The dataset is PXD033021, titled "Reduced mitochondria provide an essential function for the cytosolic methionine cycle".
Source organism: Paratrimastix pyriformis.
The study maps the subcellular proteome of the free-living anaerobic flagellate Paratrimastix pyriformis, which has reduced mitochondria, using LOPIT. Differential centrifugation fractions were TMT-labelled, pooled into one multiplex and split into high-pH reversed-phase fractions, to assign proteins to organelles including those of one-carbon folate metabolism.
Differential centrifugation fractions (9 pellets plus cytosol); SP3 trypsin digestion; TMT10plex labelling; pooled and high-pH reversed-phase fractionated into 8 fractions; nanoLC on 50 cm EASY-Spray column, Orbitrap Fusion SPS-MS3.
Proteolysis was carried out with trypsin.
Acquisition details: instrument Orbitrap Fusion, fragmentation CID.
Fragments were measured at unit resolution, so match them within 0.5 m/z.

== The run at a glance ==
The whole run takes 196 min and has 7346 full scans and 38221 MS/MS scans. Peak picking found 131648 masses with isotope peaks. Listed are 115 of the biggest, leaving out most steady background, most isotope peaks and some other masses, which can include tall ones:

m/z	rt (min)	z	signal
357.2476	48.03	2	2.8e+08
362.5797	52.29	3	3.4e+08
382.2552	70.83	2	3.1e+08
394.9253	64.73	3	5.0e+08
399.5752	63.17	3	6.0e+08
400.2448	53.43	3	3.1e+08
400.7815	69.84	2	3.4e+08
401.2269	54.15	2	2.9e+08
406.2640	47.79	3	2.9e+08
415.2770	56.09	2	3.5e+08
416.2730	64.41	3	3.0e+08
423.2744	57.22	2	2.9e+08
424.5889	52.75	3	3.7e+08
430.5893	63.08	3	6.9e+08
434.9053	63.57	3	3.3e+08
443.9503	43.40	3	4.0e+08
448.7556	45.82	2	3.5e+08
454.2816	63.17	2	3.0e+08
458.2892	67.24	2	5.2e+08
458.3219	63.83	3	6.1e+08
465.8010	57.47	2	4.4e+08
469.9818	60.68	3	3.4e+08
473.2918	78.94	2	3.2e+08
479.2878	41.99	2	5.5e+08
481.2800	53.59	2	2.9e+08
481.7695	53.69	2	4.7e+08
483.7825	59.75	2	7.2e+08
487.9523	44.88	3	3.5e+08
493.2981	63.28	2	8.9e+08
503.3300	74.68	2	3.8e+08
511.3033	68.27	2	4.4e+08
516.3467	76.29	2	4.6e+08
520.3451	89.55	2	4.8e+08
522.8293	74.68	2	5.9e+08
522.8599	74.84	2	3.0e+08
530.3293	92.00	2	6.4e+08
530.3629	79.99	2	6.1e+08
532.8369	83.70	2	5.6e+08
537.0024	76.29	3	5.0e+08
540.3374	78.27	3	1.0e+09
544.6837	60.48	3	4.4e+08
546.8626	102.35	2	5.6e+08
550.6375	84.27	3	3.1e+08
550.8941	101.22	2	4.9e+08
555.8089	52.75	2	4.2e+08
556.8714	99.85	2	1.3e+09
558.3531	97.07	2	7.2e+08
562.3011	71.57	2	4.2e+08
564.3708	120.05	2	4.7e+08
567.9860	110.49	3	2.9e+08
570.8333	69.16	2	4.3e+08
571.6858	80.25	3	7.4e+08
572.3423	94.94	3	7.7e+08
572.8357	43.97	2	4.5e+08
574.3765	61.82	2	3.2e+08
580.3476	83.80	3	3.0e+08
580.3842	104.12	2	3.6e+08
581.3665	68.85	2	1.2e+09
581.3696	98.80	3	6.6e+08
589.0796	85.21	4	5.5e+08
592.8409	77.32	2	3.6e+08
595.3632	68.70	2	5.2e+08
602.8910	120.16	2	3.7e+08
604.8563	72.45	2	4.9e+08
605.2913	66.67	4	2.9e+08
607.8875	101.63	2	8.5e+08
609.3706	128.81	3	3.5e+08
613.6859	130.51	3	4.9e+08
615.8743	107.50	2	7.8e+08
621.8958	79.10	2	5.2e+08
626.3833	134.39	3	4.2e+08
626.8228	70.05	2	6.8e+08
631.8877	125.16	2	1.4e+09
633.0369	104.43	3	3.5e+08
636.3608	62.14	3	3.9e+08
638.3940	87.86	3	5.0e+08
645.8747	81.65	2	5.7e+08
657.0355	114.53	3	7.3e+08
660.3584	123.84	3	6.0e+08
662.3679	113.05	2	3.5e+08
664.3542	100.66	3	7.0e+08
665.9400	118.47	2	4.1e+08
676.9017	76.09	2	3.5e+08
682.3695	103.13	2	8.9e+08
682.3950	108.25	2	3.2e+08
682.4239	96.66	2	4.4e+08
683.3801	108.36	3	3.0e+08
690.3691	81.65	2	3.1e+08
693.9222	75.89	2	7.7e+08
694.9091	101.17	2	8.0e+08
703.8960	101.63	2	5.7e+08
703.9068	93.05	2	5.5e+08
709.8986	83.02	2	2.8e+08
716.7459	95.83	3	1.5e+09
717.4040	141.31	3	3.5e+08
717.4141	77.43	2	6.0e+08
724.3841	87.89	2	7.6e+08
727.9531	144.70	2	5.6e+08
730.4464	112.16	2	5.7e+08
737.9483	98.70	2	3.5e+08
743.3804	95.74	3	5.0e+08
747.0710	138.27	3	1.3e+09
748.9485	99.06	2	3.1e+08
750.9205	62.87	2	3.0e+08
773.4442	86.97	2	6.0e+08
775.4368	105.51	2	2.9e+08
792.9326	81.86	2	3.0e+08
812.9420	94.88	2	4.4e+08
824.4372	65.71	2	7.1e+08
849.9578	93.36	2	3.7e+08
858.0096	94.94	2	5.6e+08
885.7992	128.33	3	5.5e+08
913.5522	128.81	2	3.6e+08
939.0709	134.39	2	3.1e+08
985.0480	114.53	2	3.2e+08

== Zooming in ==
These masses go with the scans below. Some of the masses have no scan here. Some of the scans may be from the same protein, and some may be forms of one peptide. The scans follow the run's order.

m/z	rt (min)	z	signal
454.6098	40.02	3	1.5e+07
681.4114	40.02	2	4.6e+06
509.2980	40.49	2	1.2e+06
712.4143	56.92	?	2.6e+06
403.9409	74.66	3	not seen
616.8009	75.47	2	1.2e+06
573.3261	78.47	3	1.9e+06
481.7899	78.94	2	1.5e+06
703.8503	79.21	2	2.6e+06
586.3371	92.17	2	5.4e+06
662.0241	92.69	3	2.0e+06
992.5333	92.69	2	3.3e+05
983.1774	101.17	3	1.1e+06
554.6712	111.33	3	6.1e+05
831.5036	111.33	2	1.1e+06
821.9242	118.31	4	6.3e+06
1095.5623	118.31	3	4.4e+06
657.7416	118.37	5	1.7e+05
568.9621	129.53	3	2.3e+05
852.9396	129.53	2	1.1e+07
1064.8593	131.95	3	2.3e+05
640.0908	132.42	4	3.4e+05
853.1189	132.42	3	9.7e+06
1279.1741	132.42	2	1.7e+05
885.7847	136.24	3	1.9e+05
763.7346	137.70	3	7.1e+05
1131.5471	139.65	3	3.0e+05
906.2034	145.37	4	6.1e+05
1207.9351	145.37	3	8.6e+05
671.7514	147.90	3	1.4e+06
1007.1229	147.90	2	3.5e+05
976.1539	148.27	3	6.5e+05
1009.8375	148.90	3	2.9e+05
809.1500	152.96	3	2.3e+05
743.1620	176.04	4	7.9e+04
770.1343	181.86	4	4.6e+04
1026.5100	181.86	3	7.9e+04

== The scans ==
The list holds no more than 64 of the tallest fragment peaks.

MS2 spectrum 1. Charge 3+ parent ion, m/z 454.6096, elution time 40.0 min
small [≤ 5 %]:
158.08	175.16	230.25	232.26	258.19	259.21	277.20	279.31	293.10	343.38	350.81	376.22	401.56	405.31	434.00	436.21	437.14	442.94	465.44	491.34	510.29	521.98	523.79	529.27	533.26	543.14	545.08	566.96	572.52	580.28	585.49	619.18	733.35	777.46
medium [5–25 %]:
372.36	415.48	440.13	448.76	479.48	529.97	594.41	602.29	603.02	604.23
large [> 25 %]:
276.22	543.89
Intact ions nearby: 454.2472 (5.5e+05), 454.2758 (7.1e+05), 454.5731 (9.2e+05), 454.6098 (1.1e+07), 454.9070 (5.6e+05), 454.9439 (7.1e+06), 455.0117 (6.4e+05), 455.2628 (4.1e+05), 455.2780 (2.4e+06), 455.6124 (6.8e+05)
Possible sequences:
1. (tmt)-LK(tmt)EQETR | highly likely
Peaks accounted for: 175.16 [y1], 259.21 [y2-NH3], 276.22 [y2], 350.81 [b2^2], 415.48 [b3^2], 448.76 [p-H2O^3], 479.48 [b4^2], 510.29 [y6^2], 533.26 [y4], 543.89 [b5^2], 585.49 [b6-H2O^2], 594.41 [b6^2]

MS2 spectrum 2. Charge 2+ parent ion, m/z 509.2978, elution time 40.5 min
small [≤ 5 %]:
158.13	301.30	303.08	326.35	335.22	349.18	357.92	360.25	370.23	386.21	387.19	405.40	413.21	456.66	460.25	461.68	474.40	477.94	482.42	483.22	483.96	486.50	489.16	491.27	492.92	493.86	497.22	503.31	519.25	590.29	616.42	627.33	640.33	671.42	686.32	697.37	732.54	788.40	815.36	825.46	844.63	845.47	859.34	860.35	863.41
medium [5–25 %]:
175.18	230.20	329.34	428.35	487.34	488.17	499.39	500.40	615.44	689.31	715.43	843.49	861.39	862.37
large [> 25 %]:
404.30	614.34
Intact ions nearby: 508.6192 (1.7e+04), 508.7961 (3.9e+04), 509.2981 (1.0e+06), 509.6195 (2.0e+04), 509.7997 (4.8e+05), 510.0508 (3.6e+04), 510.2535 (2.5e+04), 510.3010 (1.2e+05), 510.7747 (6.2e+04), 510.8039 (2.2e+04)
Possible sequences:
1. (tmt)-VVADTQR | almost certain
Peaks accounted for: 175.18 [y1], 301.30 [a1], 329.34 [b1], 404.30 [y3], 405.40 [y3 M+1], 428.35 [b2], 499.39 [b3], 500.40 [p-H2O^2], 590.29 [y5], 614.34 [b4], 615.44 [b4 M+1], 689.31 [y6], 715.43 [b5], 825.46 [b6-H2O], 843.49 [b6], 844.63 [b6 M+1]

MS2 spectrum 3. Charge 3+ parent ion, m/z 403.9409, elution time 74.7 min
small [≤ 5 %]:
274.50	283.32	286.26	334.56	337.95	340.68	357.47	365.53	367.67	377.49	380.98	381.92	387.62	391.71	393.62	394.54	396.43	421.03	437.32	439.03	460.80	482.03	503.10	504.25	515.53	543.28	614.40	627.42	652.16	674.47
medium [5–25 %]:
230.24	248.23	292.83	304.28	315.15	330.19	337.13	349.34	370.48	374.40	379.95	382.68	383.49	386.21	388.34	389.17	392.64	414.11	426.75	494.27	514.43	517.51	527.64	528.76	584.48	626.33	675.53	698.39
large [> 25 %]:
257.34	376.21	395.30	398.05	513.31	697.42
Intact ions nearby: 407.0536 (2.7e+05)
Possible sequences:
1. (tmt)-VALIAHK(tmt) | more likely than not
Peaks accounted for: 257.34 [y2^2 or b3^2], 292.83 [y3^2], 376.21 [y1], 398.05 [p-H2O^3], 513.31 [y2 or b3], 626.33 [b4], 627.42 [b4 M+1], 697.42 [y4 or b5]

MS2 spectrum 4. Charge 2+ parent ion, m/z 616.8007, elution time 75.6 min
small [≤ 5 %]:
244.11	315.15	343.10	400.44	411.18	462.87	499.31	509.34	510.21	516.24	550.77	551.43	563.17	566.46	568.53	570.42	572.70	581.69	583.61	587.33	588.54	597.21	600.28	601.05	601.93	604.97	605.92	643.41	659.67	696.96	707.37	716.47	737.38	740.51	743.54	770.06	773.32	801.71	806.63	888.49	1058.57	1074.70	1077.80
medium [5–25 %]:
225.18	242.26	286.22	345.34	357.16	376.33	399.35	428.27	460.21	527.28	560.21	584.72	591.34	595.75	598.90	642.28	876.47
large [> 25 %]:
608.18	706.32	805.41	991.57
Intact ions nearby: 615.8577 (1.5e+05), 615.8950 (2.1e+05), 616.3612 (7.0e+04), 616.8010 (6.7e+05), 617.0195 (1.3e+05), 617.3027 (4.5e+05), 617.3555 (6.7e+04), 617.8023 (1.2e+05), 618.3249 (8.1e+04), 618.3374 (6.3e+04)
Possible sequences:
1. LQDAVDMDGLR | almost certain
Peaks accounted for: 225.18 [b2-NH3], 242.26 [b2], 345.34 [y3], 357.16 [b3], 411.18 [b4-NH3], 428.27 [b4], 460.21 [y4], 509.34 [b5-H2O], 527.28 [b5], 560.21 [y10^2], 591.34 [y5], 608.18 [p-H2O^2], 642.28 [b6], 643.41 [b6 M+1], 706.32 [y6], 707.37 [y6 M+1], 773.32 [b7], 805.41 [y7], 876.47 [y8], 888.49 [b8], 991.57 [y9], 1058.57 [b10]

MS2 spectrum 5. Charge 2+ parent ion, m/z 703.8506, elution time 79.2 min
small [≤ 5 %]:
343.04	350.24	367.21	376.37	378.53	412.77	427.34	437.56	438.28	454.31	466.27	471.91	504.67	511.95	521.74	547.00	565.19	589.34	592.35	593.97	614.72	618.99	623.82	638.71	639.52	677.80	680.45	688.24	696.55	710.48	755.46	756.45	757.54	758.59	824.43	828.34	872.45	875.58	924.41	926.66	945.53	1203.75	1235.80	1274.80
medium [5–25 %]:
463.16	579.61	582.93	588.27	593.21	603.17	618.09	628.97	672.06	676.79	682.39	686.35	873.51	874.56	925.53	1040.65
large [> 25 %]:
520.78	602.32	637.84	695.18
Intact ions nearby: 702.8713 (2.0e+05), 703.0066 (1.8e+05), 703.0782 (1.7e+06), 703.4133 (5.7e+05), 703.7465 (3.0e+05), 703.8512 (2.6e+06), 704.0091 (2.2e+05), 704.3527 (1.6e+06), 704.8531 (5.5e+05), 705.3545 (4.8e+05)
Possible sequences:
1. (tmt)-VHLMNTDYAN | almost certain
Peaks accounted for: 367.21 [y3], 466.27 [b2], 520.78 [b7^2], 565.19 [y5-H2O], 579.61 [b3], 582.93 [y5], 602.32 [b8^2], 628.97 [b9-H2O^2], 637.84 [b9^2], 682.39 [a4], 695.18 [p-H2O^2], 710.48 [b4], 824.43 [b5], 828.34 [y7], 924.41 [y8-NH3], 925.53 [b6], 926.66 [b6 M+1], 1040.65 [b7], 1203.75 [b8]

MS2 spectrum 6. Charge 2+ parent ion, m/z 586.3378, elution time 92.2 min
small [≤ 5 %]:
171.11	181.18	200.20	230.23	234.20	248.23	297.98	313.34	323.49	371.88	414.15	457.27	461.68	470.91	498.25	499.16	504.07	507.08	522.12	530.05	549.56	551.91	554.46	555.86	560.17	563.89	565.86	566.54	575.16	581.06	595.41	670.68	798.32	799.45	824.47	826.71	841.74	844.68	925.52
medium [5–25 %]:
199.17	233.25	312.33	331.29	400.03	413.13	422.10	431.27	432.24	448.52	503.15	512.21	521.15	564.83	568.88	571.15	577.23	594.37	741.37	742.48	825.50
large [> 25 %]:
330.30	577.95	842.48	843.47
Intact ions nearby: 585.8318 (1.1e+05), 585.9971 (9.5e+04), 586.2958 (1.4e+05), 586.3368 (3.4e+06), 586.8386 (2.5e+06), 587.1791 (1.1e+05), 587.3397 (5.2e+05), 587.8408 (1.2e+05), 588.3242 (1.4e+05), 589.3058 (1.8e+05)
Possible sequences:
1. (tmt)-INHFTPTI | highly likely
Peaks accounted for: 233.25 [y2], 330.30 [y3], 422.10 [b5^2], 431.27 [y4], 457.27 [b2], 521.15 [b7^2], 594.37 [b3], 741.37 [b4], 824.47 [b5-H2O], 825.50 [b5-NH3], 842.48 [b5]

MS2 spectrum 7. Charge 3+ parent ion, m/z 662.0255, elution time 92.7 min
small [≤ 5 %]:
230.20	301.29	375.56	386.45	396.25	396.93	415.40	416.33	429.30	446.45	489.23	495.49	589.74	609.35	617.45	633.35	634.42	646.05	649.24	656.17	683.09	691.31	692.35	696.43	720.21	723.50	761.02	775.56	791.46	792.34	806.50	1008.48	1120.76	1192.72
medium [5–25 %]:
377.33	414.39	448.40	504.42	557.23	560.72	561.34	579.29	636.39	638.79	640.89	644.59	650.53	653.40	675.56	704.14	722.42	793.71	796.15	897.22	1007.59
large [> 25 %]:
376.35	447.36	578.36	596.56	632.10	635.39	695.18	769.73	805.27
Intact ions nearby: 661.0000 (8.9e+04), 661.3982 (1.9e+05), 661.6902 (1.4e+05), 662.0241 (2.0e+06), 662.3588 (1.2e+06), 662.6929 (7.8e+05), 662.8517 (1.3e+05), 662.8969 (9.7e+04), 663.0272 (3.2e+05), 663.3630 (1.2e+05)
Possible sequences:
1. (tmt)-QYQAATDLAASGMAK(tmt) | almost certain
Peaks accounted for: 376.35 [y1], 377.33 [y1 M+1], 429.30 [y2-H2O], 447.36 [y2], 448.40 [y2 M+1], 489.23 [y8^2], 504.42 [b7^2], 560.72 [b8^2], 578.36 [y3], 579.29 [y3 M+1], 596.56 [b9^2], 617.45 [y4-H2O], 632.10 [b10^2], 635.39 [y4], 636.39 [y4 M+1], 675.56 [b11^2], 695.18 [b12-H2O^2], 704.14 [b12^2], 722.42 [y5], 769.73 [b13^2], 775.56 [y6-H2O], 791.46 [b5], 792.34 [b5 M+1], 805.27 [b14^2], 1007.59 [b7], 1008.48 [b7 M+1], 1120.76 [b8]

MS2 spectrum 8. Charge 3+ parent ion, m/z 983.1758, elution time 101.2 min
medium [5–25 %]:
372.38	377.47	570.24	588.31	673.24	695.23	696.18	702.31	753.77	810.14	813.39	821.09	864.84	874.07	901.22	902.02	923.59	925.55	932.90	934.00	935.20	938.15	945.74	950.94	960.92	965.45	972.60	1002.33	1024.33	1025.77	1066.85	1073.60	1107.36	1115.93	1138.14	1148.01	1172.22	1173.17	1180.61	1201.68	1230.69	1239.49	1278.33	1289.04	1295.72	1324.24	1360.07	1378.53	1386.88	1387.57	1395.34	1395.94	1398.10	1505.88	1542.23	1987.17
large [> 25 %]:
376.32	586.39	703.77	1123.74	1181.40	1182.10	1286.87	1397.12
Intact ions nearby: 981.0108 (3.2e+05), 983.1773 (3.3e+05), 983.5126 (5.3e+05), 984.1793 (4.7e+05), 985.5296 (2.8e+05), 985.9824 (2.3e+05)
Possible sequences:
1. (tmt)-AAVDSVEAYRDVLQQQNENPDK(tmt) | almost certain
Peaks accounted for: 372.38 [b2], 376.32 [y1], 377.47 [y1 M+1], 570.24 [y3-H2O], 586.39 [b4], 588.31 [y3], 673.24 [b5], 695.23 [b11-H2O^2 or b11-NH3^2], 702.31 [y4], 703.77 [b11^2], 753.77 [b12^2], 810.14 [b13^2], 813.39 [y5-H2O], 864.84 [b14-H2O^2], 874.07 [b14^2], 901.22 [b7], 902.02 [b7 M+1], 938.15 [b15^2], 945.74 [y6], 972.60 [b8], 1002.33 [b16^2], 1024.33 [y15^2], 1073.60 [y7], 1123.74 [b18^2], 1138.14 [y17^2], 1180.61 [b19^2], 1181.40 [y18^2], 1201.68 [y8], 1239.49 [y19^2], 1286.87 [b21^2], 1289.04 [y20^2], 1324.24 [y21^2], 1505.88 [b12]

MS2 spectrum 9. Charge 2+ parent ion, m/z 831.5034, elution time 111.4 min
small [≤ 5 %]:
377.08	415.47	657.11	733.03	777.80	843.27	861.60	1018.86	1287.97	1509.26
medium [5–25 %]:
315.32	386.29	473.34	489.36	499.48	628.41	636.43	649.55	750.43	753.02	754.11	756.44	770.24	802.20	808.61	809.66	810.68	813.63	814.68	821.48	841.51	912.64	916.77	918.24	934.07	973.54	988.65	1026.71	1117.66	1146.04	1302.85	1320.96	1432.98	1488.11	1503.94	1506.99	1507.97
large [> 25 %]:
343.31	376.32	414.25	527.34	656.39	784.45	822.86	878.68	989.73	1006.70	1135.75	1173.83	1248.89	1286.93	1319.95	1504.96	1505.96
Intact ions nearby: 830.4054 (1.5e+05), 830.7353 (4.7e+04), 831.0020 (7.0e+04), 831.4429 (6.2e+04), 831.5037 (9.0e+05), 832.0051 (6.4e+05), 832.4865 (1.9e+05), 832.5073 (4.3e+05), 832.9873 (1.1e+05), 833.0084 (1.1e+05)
Possible sequences:
1. (tmt)-IAIEQGANFIK(tmt) | almost certain
Peaks accounted for: 315.32 [a1], 343.31 [b1], 376.32 [y1], 386.29 [a2], 414.25 [b2], 489.36 [y2], 499.48 [a3], 527.34 [b3], 628.41 [a4], 636.43 [y3], 656.39 [b4], 750.43 [y4], 756.44 [a5], 784.45 [b5], 813.63 [a6], 821.48 [y5], 822.86 [p-H2O^2], 841.51 [b6], 861.60 [y6-NH3], 878.68 [y6], 912.64 [b7], 988.65 [y7-H2O], 989.73 [y7-NH3], 1006.70 [y7], 1026.71 [b8], 1117.66 [y8-H2O], 1135.75 [y8], 1173.83 [b9], 1248.89 [y9], 1286.93 [b10], 1287.97 [b10 M+1], 1302.85 [y10-NH3], 1319.95 [y10], 1320.96 [y10 M+1]

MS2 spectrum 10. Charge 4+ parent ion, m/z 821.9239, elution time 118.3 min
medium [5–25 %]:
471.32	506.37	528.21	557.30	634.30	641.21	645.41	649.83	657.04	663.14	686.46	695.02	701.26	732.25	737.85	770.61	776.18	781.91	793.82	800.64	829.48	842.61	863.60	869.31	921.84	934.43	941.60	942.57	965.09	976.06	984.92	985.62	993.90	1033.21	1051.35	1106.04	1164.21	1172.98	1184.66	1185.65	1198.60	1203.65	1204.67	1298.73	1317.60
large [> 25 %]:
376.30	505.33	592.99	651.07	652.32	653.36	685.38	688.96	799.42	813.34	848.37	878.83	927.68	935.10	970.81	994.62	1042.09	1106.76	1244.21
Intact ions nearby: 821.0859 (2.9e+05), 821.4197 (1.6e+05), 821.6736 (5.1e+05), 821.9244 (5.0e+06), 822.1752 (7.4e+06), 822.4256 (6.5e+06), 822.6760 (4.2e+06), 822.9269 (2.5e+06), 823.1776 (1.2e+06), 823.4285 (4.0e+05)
Possible sequences:
1. (tmt)-DVLQQQNENPDK(tmt)TIEDC(cam)FFEK(tmt) | almost certain
Peaks accounted for: 376.30 [y1], 505.33 [y2], 506.37 [y2 M+1], 557.30 [b3], 634.30 [y3-H2O], 652.32 [y3], 653.36 [y3 M+1], 685.38 [b4], 686.46 [b4 M+1], 701.26 [y13^3], 799.42 [y4], 813.34 [b5], 934.43 [b12^2], 976.06 [b13-H2O^2], 984.92 [b13^2 or y12-H2O^2], 993.90 [y12^2], 1051.35 [y13^2], 1106.04 [b15^2], 1184.66 [b8], 1185.65 [b8 M+1], 1203.65 [y7], 1204.67 [y7 M+1], 1317.60 [b18^2]

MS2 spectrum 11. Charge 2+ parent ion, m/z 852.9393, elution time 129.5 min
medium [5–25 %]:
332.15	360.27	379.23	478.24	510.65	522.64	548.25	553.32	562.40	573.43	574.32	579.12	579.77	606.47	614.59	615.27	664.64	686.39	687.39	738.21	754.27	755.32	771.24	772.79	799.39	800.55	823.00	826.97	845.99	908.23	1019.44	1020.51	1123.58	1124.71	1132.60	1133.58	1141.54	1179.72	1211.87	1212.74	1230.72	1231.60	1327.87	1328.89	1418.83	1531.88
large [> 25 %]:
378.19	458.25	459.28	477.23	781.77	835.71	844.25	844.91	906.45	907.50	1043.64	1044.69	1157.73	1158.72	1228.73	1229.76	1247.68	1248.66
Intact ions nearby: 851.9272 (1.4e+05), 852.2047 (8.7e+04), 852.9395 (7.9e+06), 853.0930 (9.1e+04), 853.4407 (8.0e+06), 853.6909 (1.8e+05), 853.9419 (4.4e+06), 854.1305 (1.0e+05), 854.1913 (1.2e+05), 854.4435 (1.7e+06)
Possible sequences:
1. (ac)-TSFVANHGYLDGLLR | almost certain
Peaks accounted for: 360.27 [b3-H2O], 378.19 [b3], 458.25 [y4], 459.28 [y4 M+1], 477.23 [b4], 522.64 [y9^2], 548.25 [b5], 573.43 [y5], 574.32 [y5 M+1], 615.27 [y11^2 or b11-H2O^2], 664.64 [y12^2], 686.39 [y6], 738.21 [y13^2], 781.77 [y14^2], 799.39 [b7], 844.25 [p-H2O^2], 844.91 [p-NH3^2], 906.45 [y8], 1019.44 [b9], 1043.64 [y9], 1132.60 [b10], 1157.73 [y10], 1228.73 [y11], 1247.68 [b11], 1327.87 [y12]

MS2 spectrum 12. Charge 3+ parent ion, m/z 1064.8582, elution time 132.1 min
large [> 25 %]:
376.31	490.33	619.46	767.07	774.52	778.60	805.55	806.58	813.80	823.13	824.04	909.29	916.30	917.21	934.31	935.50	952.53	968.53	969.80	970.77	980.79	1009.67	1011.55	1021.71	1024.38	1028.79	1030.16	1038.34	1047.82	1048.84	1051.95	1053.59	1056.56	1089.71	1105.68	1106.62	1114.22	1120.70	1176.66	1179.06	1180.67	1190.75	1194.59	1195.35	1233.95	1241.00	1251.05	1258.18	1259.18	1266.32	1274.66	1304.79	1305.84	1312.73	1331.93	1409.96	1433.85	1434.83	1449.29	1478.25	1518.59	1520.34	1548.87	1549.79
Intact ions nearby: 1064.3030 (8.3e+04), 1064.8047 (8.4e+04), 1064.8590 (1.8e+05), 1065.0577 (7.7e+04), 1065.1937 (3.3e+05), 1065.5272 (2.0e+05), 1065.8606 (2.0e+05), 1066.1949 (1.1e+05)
Possible sequences:
1. (tmt)-QC(cam)ESTVNAGWADLVQAQHYWENK(tmt) | almost certain
Peaks accounted for: 376.31 [y1], 490.33 [y2 or a2], 619.46 [y3], 805.55 [y4], 823.13 [y11^2], 916.30 [y13^2], 968.53 [y5], 980.79 [b16^2], 1105.68 [y6], 1106.62 [y6 M+1], 1176.66 [b9], 1194.59 [b19^2], 1233.95 [y7], 1304.79 [y8], 1433.85 [b11], 1434.83 [b11 M+1], 1548.87 [b12], 1549.79 [b12 M+1]

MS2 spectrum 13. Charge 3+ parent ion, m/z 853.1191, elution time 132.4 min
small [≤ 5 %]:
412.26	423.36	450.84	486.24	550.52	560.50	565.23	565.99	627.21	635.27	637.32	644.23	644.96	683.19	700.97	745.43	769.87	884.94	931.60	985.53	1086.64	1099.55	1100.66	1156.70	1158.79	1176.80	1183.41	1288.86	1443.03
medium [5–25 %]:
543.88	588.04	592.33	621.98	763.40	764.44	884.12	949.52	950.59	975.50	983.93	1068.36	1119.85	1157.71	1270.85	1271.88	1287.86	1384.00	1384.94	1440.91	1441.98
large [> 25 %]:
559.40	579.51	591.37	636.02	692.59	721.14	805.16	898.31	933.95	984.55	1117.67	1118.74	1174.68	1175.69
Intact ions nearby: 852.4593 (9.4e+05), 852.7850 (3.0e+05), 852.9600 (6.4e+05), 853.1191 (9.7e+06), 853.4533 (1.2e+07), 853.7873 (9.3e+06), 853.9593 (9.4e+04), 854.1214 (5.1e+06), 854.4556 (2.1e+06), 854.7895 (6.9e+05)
Possible sequences:
1. (tmt)-HYLEQADAILGPAWATPATFR | almost certain
Peaks accounted for: 423.36 [y3], 543.88 [b7^2], 550.52 [y10-H2O^2], 559.40 [y10^2], 579.51 [b8^2], 588.04 [y11^2], 591.37 [y5], 592.33 [y5 M+1], 636.02 [b9^2], 692.59 [y6 or b10^2], 700.97 [y13^2], 721.14 [b11^2], 745.43 [y7-H2O], 763.40 [y7], 764.44 [y7 M+1], 805.16 [b13^2], 898.31 [b14^2], 933.95 [b15^2], 949.52 [y8], 950.59 [y8 M+1], 983.93 [b16^2], 1068.36 [b18^2], 1086.64 [b7], 1100.66 [y10-NH3], 1117.67 [y10], 1156.70 [y11-H2O], 1157.71 [b8], 1158.79 [b8 M+1], 1174.68 [y11], 1175.69 [y11 M+1], 1270.85 [b9], 1271.88 [b9 M+1], 1287.86 [y12], 1288.86 [y12 M+1], 1440.91 [b11], 1441.98 [b11 M+1]

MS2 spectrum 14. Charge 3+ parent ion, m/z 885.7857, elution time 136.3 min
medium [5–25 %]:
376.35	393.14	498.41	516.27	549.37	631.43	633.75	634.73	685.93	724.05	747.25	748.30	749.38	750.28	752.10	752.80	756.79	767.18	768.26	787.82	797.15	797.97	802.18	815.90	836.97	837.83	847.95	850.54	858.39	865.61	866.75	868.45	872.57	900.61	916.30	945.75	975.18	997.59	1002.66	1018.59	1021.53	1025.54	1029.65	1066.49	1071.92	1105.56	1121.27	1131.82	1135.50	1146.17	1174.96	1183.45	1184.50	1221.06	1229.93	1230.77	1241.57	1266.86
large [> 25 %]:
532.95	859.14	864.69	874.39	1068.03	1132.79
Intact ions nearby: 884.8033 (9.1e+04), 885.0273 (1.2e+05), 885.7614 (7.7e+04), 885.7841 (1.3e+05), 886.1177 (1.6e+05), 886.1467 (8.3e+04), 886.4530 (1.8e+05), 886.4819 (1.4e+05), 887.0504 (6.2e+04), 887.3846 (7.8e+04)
Possible sequences:
1. (tmt)-YFLATLSMENLDEM(ox)HVEVIR | more likely than not
Peaks accounted for: 393.14 [b1], 516.27 [y4], 685.93 [y11^2], 756.79 [b11^2], 815.90 [y13^2], 916.30 [y15^2], 1025.54 [b7]

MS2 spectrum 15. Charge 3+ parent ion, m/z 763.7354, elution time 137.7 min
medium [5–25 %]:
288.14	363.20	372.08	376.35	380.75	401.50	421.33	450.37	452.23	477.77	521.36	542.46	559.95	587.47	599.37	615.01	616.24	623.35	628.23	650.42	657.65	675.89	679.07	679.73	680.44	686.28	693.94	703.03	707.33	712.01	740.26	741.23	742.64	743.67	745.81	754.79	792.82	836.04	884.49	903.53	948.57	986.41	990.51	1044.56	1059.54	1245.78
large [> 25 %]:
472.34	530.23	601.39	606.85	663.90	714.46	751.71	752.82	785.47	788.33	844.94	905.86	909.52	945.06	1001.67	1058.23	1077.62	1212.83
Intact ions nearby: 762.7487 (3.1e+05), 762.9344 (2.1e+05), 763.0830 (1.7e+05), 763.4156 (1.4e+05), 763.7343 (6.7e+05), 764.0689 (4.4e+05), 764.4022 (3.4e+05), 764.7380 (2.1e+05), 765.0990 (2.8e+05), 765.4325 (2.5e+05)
Possible sequences:
1. (tmt)-LQQSGC(cam)SSPAC(cam)VAIEAILR | almost certain
Peaks accounted for: 288.14 [y2], 401.50 [y3], 472.34 [y4], 599.37 [b3], 601.39 [y5], 606.85 [y11^2], 623.35 [b10^2], 650.42 [y12^2], 686.28 [b4], 693.94 [y13^2], 714.46 [y6], 785.47 [y7], 788.33 [b13^2], 836.04 [b14-H2O^2], 844.94 [b14^2], 884.49 [y8], 903.53 [b6], 909.52 [b15^2], 945.06 [b16^2], 990.51 [b7], 1001.67 [b17^2], 1044.56 [y9], 1058.23 [b18^2], 1059.54 [b8-H2O], 1077.62 [b8], 1212.83 [y11], 1245.78 [b10]

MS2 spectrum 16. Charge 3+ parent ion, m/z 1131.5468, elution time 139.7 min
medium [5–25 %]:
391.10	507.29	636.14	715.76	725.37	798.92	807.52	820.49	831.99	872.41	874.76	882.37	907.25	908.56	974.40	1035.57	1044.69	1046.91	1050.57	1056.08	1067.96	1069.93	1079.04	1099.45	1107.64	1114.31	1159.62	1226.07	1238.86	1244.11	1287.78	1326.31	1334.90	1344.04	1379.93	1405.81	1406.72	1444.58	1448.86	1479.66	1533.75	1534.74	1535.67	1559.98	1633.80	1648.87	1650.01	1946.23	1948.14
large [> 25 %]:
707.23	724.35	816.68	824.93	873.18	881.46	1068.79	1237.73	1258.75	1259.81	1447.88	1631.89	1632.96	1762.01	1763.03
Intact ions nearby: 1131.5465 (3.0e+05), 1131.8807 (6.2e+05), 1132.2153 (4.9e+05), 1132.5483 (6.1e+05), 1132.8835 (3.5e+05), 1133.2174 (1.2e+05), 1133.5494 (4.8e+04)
Possible sequences:
1. VHLMNTDYANVFQDLPSPLTTQSIAEAC(cam)TR | almost certain
Peaks accounted for: 507.29 [y4], 636.14 [y5], 707.23 [y6], 724.35 [y13^2], 807.52 [y15-H2O^2], 816.68 [y15^2], 820.49 [y7], 824.93 [b14^2], 873.18 [y16^2], 881.46 [b15^2], 974.40 [b8], 1035.57 [y9], 1067.96 [y19^2], 1159.62 [b10], 1237.73 [y11], 1238.86 [y11 M+1], 1258.75 [b11], 1259.81 [b11 M+1], 1334.90 [b24-H2O^2], 1344.04 [b24^2], 1405.81 [b12], 1406.72 [b12 M+1], 1447.88 [y13], 1448.86 [y13 M+1], 1479.66 [b27^2], 1533.75 [b13], 1631.89 [y15], 1632.96 [y15 M+1], 1648.87 [b14], 1650.01 [b14 M+1], 1762.01 [b15], 1763.03 [b15 M+1], 1946.23 [b17]

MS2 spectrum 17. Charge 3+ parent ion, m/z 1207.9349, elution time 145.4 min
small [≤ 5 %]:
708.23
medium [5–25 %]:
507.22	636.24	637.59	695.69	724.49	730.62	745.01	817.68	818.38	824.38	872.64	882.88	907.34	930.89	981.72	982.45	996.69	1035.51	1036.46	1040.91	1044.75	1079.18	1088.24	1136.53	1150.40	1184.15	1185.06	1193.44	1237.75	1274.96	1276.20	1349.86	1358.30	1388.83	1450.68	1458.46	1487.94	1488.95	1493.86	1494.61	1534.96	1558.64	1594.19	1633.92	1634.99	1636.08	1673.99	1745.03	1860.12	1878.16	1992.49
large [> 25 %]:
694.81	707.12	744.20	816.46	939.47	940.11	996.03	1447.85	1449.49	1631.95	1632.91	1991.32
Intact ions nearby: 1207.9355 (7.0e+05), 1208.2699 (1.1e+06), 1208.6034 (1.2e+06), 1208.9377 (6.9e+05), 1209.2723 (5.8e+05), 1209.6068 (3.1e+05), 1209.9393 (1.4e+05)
Against scan 16, the neutral mass is about 229.16 Da heavier. Recurring here: that scan's y5, y6, y9, y11, y13, y13^2, y15 and y15^2. Shifted by that mass, divided by the ion's charge: scan 16's b10 to 1388.83, b11 to 1487.94, b12 to 1634.99, b14 to 1878.16, b14^2 to 939.47.
Possible sequences:
1. (tmt)-VHLMNTDYANVFQDLPSPLTTQSIAEAC(cam)TR | almost certain
Peaks accounted for: 507.22 [y4], 636.24 [y5], 694.81 [b10^2], 707.12 [y6], 708.23 [y6 M+1], 724.49 [y13^2], 816.46 [y15^2], 818.38 [b12^2], 824.38 [b5], 907.34 [y8], 930.89 [y17^2], 939.47 [b14^2], 996.03 [b15^2], 1035.51 [y9], 1040.91 [b7], 1044.75 [b16^2], 1079.18 [b17-H2O^2], 1088.24 [b17^2], 1136.53 [y10 or b18^2], 1184.15 [b19-H2O^2], 1193.44 [b19^2], 1237.75 [y11], 1274.96 [b9], 1358.30 [b22^2], 1388.83 [b10], 1447.85 [y13], 1449.49 [b24-H2O^2], 1458.46 [b24^2], 1487.94 [b11], 1488.95 [b11 M+1], 1493.86 [b25^2], 1534.96 [y14], 1558.64 [b26^2], 1594.19 [b27^2], 1631.95 [y15], 1632.91 [y15 M+1], 1634.99 [b12], 1636.08 [b12 M+1], 1673.99 [b28^2], 1860.12 [y17], 1878.16 [b14], 1991.32 [b15], 1992.49 [b15 M+1]

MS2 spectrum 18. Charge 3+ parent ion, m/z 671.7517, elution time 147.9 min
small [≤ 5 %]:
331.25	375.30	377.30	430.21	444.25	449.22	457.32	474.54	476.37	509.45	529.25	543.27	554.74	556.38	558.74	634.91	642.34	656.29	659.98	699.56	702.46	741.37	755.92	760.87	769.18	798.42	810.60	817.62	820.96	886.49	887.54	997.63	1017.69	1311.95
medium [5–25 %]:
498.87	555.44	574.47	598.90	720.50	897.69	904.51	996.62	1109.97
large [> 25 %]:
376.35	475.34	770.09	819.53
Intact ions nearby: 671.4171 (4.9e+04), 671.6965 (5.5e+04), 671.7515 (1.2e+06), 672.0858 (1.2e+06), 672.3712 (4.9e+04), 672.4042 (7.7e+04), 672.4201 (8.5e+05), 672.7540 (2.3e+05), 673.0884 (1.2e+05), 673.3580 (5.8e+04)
Possible sequences:
1. (tmt)-LGLADVVVISDQVVK(tmt) | almost certain
Peaks accounted for: 376.35 [y1], 377.30 [y1 M+1], 449.22 [b7^2], 475.34 [y2], 476.37 [y2 M+1], 498.87 [b8^2], 555.44 [b9^2], 574.47 [y3], 598.90 [b10^2], 702.46 [y4], 720.50 [b12^2], 770.09 [b13^2], 817.62 [y5], 819.53 [b14^2], 897.69 [b7], 904.51 [y6], 996.62 [b8], 997.63 [b8 M+1]

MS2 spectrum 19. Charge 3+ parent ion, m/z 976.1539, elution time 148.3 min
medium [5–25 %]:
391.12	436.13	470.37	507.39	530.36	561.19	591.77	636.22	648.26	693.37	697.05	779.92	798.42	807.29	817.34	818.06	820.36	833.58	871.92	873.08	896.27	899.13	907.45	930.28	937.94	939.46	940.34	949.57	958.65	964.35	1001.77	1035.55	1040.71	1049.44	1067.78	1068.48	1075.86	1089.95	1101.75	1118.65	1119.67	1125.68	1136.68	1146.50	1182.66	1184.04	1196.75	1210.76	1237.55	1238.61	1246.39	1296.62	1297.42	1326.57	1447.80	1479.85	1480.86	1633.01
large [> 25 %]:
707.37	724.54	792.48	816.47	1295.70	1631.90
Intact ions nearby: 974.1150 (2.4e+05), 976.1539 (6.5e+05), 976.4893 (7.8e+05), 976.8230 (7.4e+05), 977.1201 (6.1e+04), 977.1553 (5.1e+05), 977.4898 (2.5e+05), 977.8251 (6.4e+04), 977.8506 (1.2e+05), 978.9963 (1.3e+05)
Against scan 16, the neutral mass is about 466.18 Da lighter. Shared peaks include scan 16's y7, y9, y11, y13, y13^2, y15, y15^2 and y16^2. Moved by the same mass: that scan's b10 to 693.37 (b4 here), b11 to 792.48 (b5 here), b12 to 939.46 (b6 here), b14 to 1182.66 (b8 here), b15 to 1295.70 (b9 here).
Possible sequences:
1. (tmt)-DYANVFQDLPSPLTTQSIAEAC(cam)TR | almost certain
Peaks accounted for: 436.13 [y3], 470.37 [b6^2], 507.39 [y4], 636.22 [y5], 693.37 [b4], 697.05 [b10^2], 707.37 [y6], 724.54 [y13^2], 779.92 [b12-H2O^2], 792.48 [b5], 816.47 [y15^2], 820.36 [y7], 873.08 [y16^2], 896.27 [b14^2], 907.45 [y8], 939.46 [b6], 1001.77 [b16-H2O^2], 1035.55 [y9], 1101.75 [b18-H2O^2], 1118.65 [y10-H2O], 1136.68 [y10], 1146.50 [b19^2], 1182.66 [b8], 1237.55 [y11], 1238.61 [y11 M+1], 1246.39 [b21^2], 1295.70 [b9], 1296.62 [b9 M+1], 1447.80 [y13], 1479.85 [b11], 1480.86 [b11 M+1], 1631.90 [y15], 1633.01 [y15 M+1]

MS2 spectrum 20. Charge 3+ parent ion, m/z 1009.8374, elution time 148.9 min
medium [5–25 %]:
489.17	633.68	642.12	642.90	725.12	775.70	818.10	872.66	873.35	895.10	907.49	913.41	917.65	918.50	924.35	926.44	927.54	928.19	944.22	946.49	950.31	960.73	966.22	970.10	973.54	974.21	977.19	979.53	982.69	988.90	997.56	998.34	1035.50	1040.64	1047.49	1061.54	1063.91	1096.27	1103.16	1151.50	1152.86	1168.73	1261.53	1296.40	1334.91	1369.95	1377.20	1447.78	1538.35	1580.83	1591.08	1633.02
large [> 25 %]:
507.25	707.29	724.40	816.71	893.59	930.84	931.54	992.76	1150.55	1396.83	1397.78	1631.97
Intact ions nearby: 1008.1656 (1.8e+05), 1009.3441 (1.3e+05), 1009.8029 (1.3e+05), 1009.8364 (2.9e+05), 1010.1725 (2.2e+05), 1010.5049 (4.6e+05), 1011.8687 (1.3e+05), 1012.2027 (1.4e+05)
Relative to scan 19, this peptide measures about 101.05 Da heavier. Recurring here: scan 19's y6, y8, y9, y13, y13^2, y15, y15^2 and y16^2. Moved by the same mass, divided by the ion's charge: scan 19's b5 to 893.59 (b6 here), b6 to 1040.64 (b7 here), b9 to 1396.83 (b10 here), b11 to 1580.83 (b12 here), b14^2 to 946.49 (b15^2 here).
Possible sequences:
1. (tmt)-TDYANVFQDLPSPLTTQSIAEAC(cam)TR | highly likely
Peaks accounted for: 507.25 [y4], 707.29 [y6], 724.40 [y13^2], 816.71 [y15^2], 873.35 [y16^2], 893.59 [b6], 907.49 [y8], 930.84 [y17^2], 946.49 [b15^2], 1035.50 [y9], 1040.64 [b7], 1150.55 [b8-H2O], 1151.50 [b8-H2O M+1], 1168.73 [b8], 1261.53 [b21^2], 1396.83 [b10], 1397.78 [b10 M+1], 1447.78 [y13], 1580.83 [b12], 1631.97 [y15], 1633.02 [y15 M+1]

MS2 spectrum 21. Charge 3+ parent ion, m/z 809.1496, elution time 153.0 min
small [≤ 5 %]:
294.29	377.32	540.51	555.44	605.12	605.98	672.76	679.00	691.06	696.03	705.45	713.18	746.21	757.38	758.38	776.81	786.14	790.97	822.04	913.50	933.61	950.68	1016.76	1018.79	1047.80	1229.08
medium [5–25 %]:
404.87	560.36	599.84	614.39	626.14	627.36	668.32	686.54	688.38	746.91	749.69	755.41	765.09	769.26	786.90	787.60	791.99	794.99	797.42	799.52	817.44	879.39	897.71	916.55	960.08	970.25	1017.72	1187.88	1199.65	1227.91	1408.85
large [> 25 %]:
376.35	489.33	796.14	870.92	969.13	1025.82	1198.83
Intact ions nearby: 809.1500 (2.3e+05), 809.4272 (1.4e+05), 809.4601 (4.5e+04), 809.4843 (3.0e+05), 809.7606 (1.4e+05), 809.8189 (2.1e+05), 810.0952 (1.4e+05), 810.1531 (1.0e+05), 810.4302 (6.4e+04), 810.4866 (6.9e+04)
Possible sequences:
1. (tmt)-LLVLTGAN(deam)GEPLTVEQALK(tmt) | highly likely
Peaks accounted for: 376.35 [y1], 377.32 [y1 M+1], 489.33 [y2], 555.44 [b3], 560.36 [y3], 599.84 [b10^2], 614.39 [y9^2], 668.32 [b4], 679.00 [y10^2], 688.38 [y4], 755.41 [b13^2], 765.09 [y12^2], 769.26 [b5], 796.14 [b14-H2O^2], 799.52 [y5-H2O], 817.44 [y5], 870.92 [y15-NH3^2 or y15-H2O^2], 897.71 [b7], 916.55 [y6], 933.61 [b16^2], 969.13 [b17^2], 1017.72 [y7], 1018.79 [y7 M+1], 1025.82 [b18^2], 1198.83 [b10], 1199.65 [b10 M+1], 1227.91 [y9], 1229.08 [y9 M+1], 1408.85 [b12]

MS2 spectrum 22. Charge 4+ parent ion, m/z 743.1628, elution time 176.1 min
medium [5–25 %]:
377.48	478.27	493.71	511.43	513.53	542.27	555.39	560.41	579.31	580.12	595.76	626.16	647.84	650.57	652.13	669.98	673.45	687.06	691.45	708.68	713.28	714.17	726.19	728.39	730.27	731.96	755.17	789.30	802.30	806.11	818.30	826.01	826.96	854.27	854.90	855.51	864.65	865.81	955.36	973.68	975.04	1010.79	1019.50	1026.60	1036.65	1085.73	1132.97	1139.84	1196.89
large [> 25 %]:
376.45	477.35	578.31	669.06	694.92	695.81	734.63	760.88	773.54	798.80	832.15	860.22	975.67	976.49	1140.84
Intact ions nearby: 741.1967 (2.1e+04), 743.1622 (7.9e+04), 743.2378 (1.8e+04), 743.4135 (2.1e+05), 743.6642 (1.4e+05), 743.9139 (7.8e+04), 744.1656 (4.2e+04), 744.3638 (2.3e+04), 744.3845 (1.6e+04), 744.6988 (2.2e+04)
Possible sequences:
1. (tmt)-VLVN(deam)GVDVYQNLYQLSQDITTK(tmt) | more likely than not
Peaks accounted for: 376.45 [y1], 377.48 [y1 M+1], 477.35 [y2], 478.27 [y2 M+1], 511.43 [y7^2], 560.41 [y3-H2O], 578.31 [y3], 579.31 [y3 M+1], 673.45 [y4-H2O], 691.45 [y4], 826.96 [y12^2], 975.04 [b15^2], 1026.60 [b8], 1196.89 [b19^2]

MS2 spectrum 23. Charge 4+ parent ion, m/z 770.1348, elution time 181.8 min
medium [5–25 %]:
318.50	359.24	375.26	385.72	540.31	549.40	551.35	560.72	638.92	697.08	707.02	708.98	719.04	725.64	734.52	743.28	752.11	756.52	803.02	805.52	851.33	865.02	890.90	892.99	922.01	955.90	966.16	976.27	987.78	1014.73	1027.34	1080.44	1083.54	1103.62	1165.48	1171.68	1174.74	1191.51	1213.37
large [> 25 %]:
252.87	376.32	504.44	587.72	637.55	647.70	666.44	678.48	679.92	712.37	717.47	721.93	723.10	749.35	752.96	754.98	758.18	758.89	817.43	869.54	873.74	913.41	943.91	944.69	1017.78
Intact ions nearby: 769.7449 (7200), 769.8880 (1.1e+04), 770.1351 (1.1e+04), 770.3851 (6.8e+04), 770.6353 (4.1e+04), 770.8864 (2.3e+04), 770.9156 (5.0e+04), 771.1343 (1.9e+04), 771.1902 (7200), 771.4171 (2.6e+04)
Possible sequences:
1. (tmt)-QC(cam)TADIDSAWQQLGTFLYDMQK(tmt) | almost certain
Peaks accounted for: 252.87 [y2^2], 318.50 [y3^2], 359.24 [y1-NH3], 376.32 [y1], 504.44 [y2], 666.44 [y9^2], 723.10 [y10^2], 805.52 [b5], 817.43 [b12^2], 851.33 [y12^2], 865.02 [b13-H2O^2], 873.74 [b13^2], 913.41 [y5], 943.91 [y13^2 or b15-H2O^2], 1080.44 [y16^2], 1103.62 [b8-NH3], 1191.51 [b9]

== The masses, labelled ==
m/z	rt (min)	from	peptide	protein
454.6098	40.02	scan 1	(tmt)-LK(tmt)EQETR	V-type proton ATPase subunit (A0ABQ8UM46)
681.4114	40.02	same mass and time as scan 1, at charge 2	(tmt)-LK(tmt)EQETR	V-type proton ATPase subunit (A0ABQ8UM46)
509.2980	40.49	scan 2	(tmt)-VVADTQR	deoxyribose-phosphate aldolase (A0ABQ8ULX1)
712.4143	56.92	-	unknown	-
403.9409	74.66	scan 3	(tmt)-VALIAHK(tmt) (uncertain)	deoxyribose-phosphate aldolase (A0ABQ8ULX1), if the peptide is right
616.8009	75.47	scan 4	LQDAVDMDGLR	V-type proton ATPase subunit (A0ABQ8UM46)
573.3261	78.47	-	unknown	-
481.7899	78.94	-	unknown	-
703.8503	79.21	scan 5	(tmt)-VHLMNTDYAN	V-type proton ATPase subunit (A0ABQ8UM46)
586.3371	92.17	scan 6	(tmt)-INHFTPTI	V-type proton ATPase subunit (A0ABQ8UM46)
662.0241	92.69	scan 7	(tmt)-QYQAATDLAASGMAK(tmt)	Uncharacterized protein (A0ABQ8UHT7)
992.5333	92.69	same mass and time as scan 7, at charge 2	(tmt)-QYQAATDLAASGMAK(tmt)	Uncharacterized protein (A0ABQ8UHT7)
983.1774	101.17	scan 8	(tmt)-AAVDSVEAYRDVLQQQNENPDK(tmt)	V-type proton ATPase subunit (A0ABQ8UM46)
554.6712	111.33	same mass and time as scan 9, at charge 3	(tmt)-IAIEQGANFIK(tmt)	deoxyribose-phosphate aldolase (A0ABQ8ULX1)
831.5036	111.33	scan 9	(tmt)-IAIEQGANFIK(tmt)	deoxyribose-phosphate aldolase (A0ABQ8ULX1)
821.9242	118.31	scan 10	(tmt)-DVLQQQNENPDK(tmt)TIEDC(cam)FFEK(tmt)	V-type proton ATPase subunit (A0ABQ8UM46)
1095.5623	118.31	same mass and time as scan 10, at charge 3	(tmt)-DVLQQQNENPDK(tmt)TIEDC(cam)FFEK(tmt)	V-type proton ATPase subunit (A0ABQ8UM46)
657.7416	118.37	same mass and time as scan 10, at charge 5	(tmt)-DVLQQQNENPDK(tmt)TIEDC(cam)FFEK(tmt)	V-type proton ATPase subunit (A0ABQ8UM46)
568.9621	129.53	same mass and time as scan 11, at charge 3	(ac)-TSFVANHGYLDGLLR	V-type proton ATPase subunit (A0ABQ8UM46)
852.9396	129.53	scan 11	(ac)-TSFVANHGYLDGLLR	V-type proton ATPase subunit (A0ABQ8UM46)
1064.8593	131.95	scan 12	(tmt)-QC(cam)ESTVNAGWADLVQAQHYWENK(tmt)	Uncharacterized protein (A0ABQ8UHT7)
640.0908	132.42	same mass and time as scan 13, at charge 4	(tmt)-HYLEQADAILGPAWATPATFR	deoxyribose-phosphate aldolase (A0ABQ8ULX1)
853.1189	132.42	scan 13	(tmt)-HYLEQADAILGPAWATPATFR	deoxyribose-phosphate aldolase (A0ABQ8ULX1)
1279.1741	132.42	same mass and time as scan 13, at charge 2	(tmt)-HYLEQADAILGPAWATPATFR	deoxyribose-phosphate aldolase (A0ABQ8ULX1)
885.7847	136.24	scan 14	(tmt)-YFLATLSMENLDEM(ox)HVEVIR (uncertain)	V-type proton ATPase subunit (A0ABQ8UM46), if the peptide is right
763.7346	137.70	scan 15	(tmt)-LQQSGC(cam)SSPAC(cam)VAIEAILR	Uncharacterized protein (A0ABQ8UHT7)
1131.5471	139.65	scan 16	VHLMNTDYANVFQDLPSPLTTQSIAEAC(cam)TR	V-type proton ATPase subunit (A0ABQ8UM46)
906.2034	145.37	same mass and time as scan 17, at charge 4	(tmt)-VHLMNTDYANVFQDLPSPLTTQSIAEAC(cam)TR	V-type proton ATPase subunit (A0ABQ8UM46)
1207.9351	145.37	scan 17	(tmt)-VHLMNTDYANVFQDLPSPLTTQSIAEAC(cam)TR	V-type proton ATPase subunit (A0ABQ8UM46)
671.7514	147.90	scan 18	(tmt)-LGLADVVVISDQVVK(tmt)	Uncharacterized protein (A0ABQ8UHT7)
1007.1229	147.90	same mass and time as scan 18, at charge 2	(tmt)-LGLADVVVISDQVVK(tmt)	Uncharacterized protein (A0ABQ8UHT7)
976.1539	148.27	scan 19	(tmt)-DYANVFQDLPSPLTTQSIAEAC(cam)TR	V-type proton ATPase subunit (A0ABQ8UM46)
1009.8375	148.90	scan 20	(tmt)-TDYANVFQDLPSPLTTQSIAEAC(cam)TR	V-type proton ATPase subunit (A0ABQ8UM46)
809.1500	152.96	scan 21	(tmt)-LLVLTGAN(deam)GEPLTVEQALK(tmt)	Uncharacterized protein (A0ABQ8UHT7)
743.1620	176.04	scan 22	(tmt)-VLVN(deam)GVDVYQNLYQLSQDITTK(tmt) (uncertain)	Uncharacterized protein (A0ABQ8UHT7), if the peptide is right
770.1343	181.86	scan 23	(tmt)-QC(cam)TADIDSAWQQLGTFLYDMQK(tmt)	Uncharacterized protein (A0ABQ8UHT7)
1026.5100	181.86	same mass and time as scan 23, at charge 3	(tmt)-QC(cam)TADIDSAWQQLGTFLYDMQK(tmt)	Uncharacterized protein (A0ABQ8UHT7)

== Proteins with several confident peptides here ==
- Scans 1, 4, 5, 6, 8, 10, 11, 16, 17, 19 and 20: 10 peptides of V-type proton ATPase subunit (PAPYR_3653, A0ABQ8UM46). These scans cover residues 2-16, 42-71, 297-338, 362-368 and 385-392 of its 392 residues. Scan 14 may belong here too.
- Scans 2, 9 and 13: 3 peptides of deoxyribose-phosphate aldolase (PAPYR_5681, A0ABQ8ULX1). These scans cover residues 309-315, 379-389 and 434-454 of its 480 residues. Scan 3 may belong here too.
- Scans 7, 12, 15, 18, 21 and 23: 6 peptides of Uncharacterized protein (PAPYR_5319, A0ABQ8UHT7). These scans cover residues 189-210, 250-264, 443-461, 472-509 and 867-885 of its 887 residues. Scan 22 may belong here too.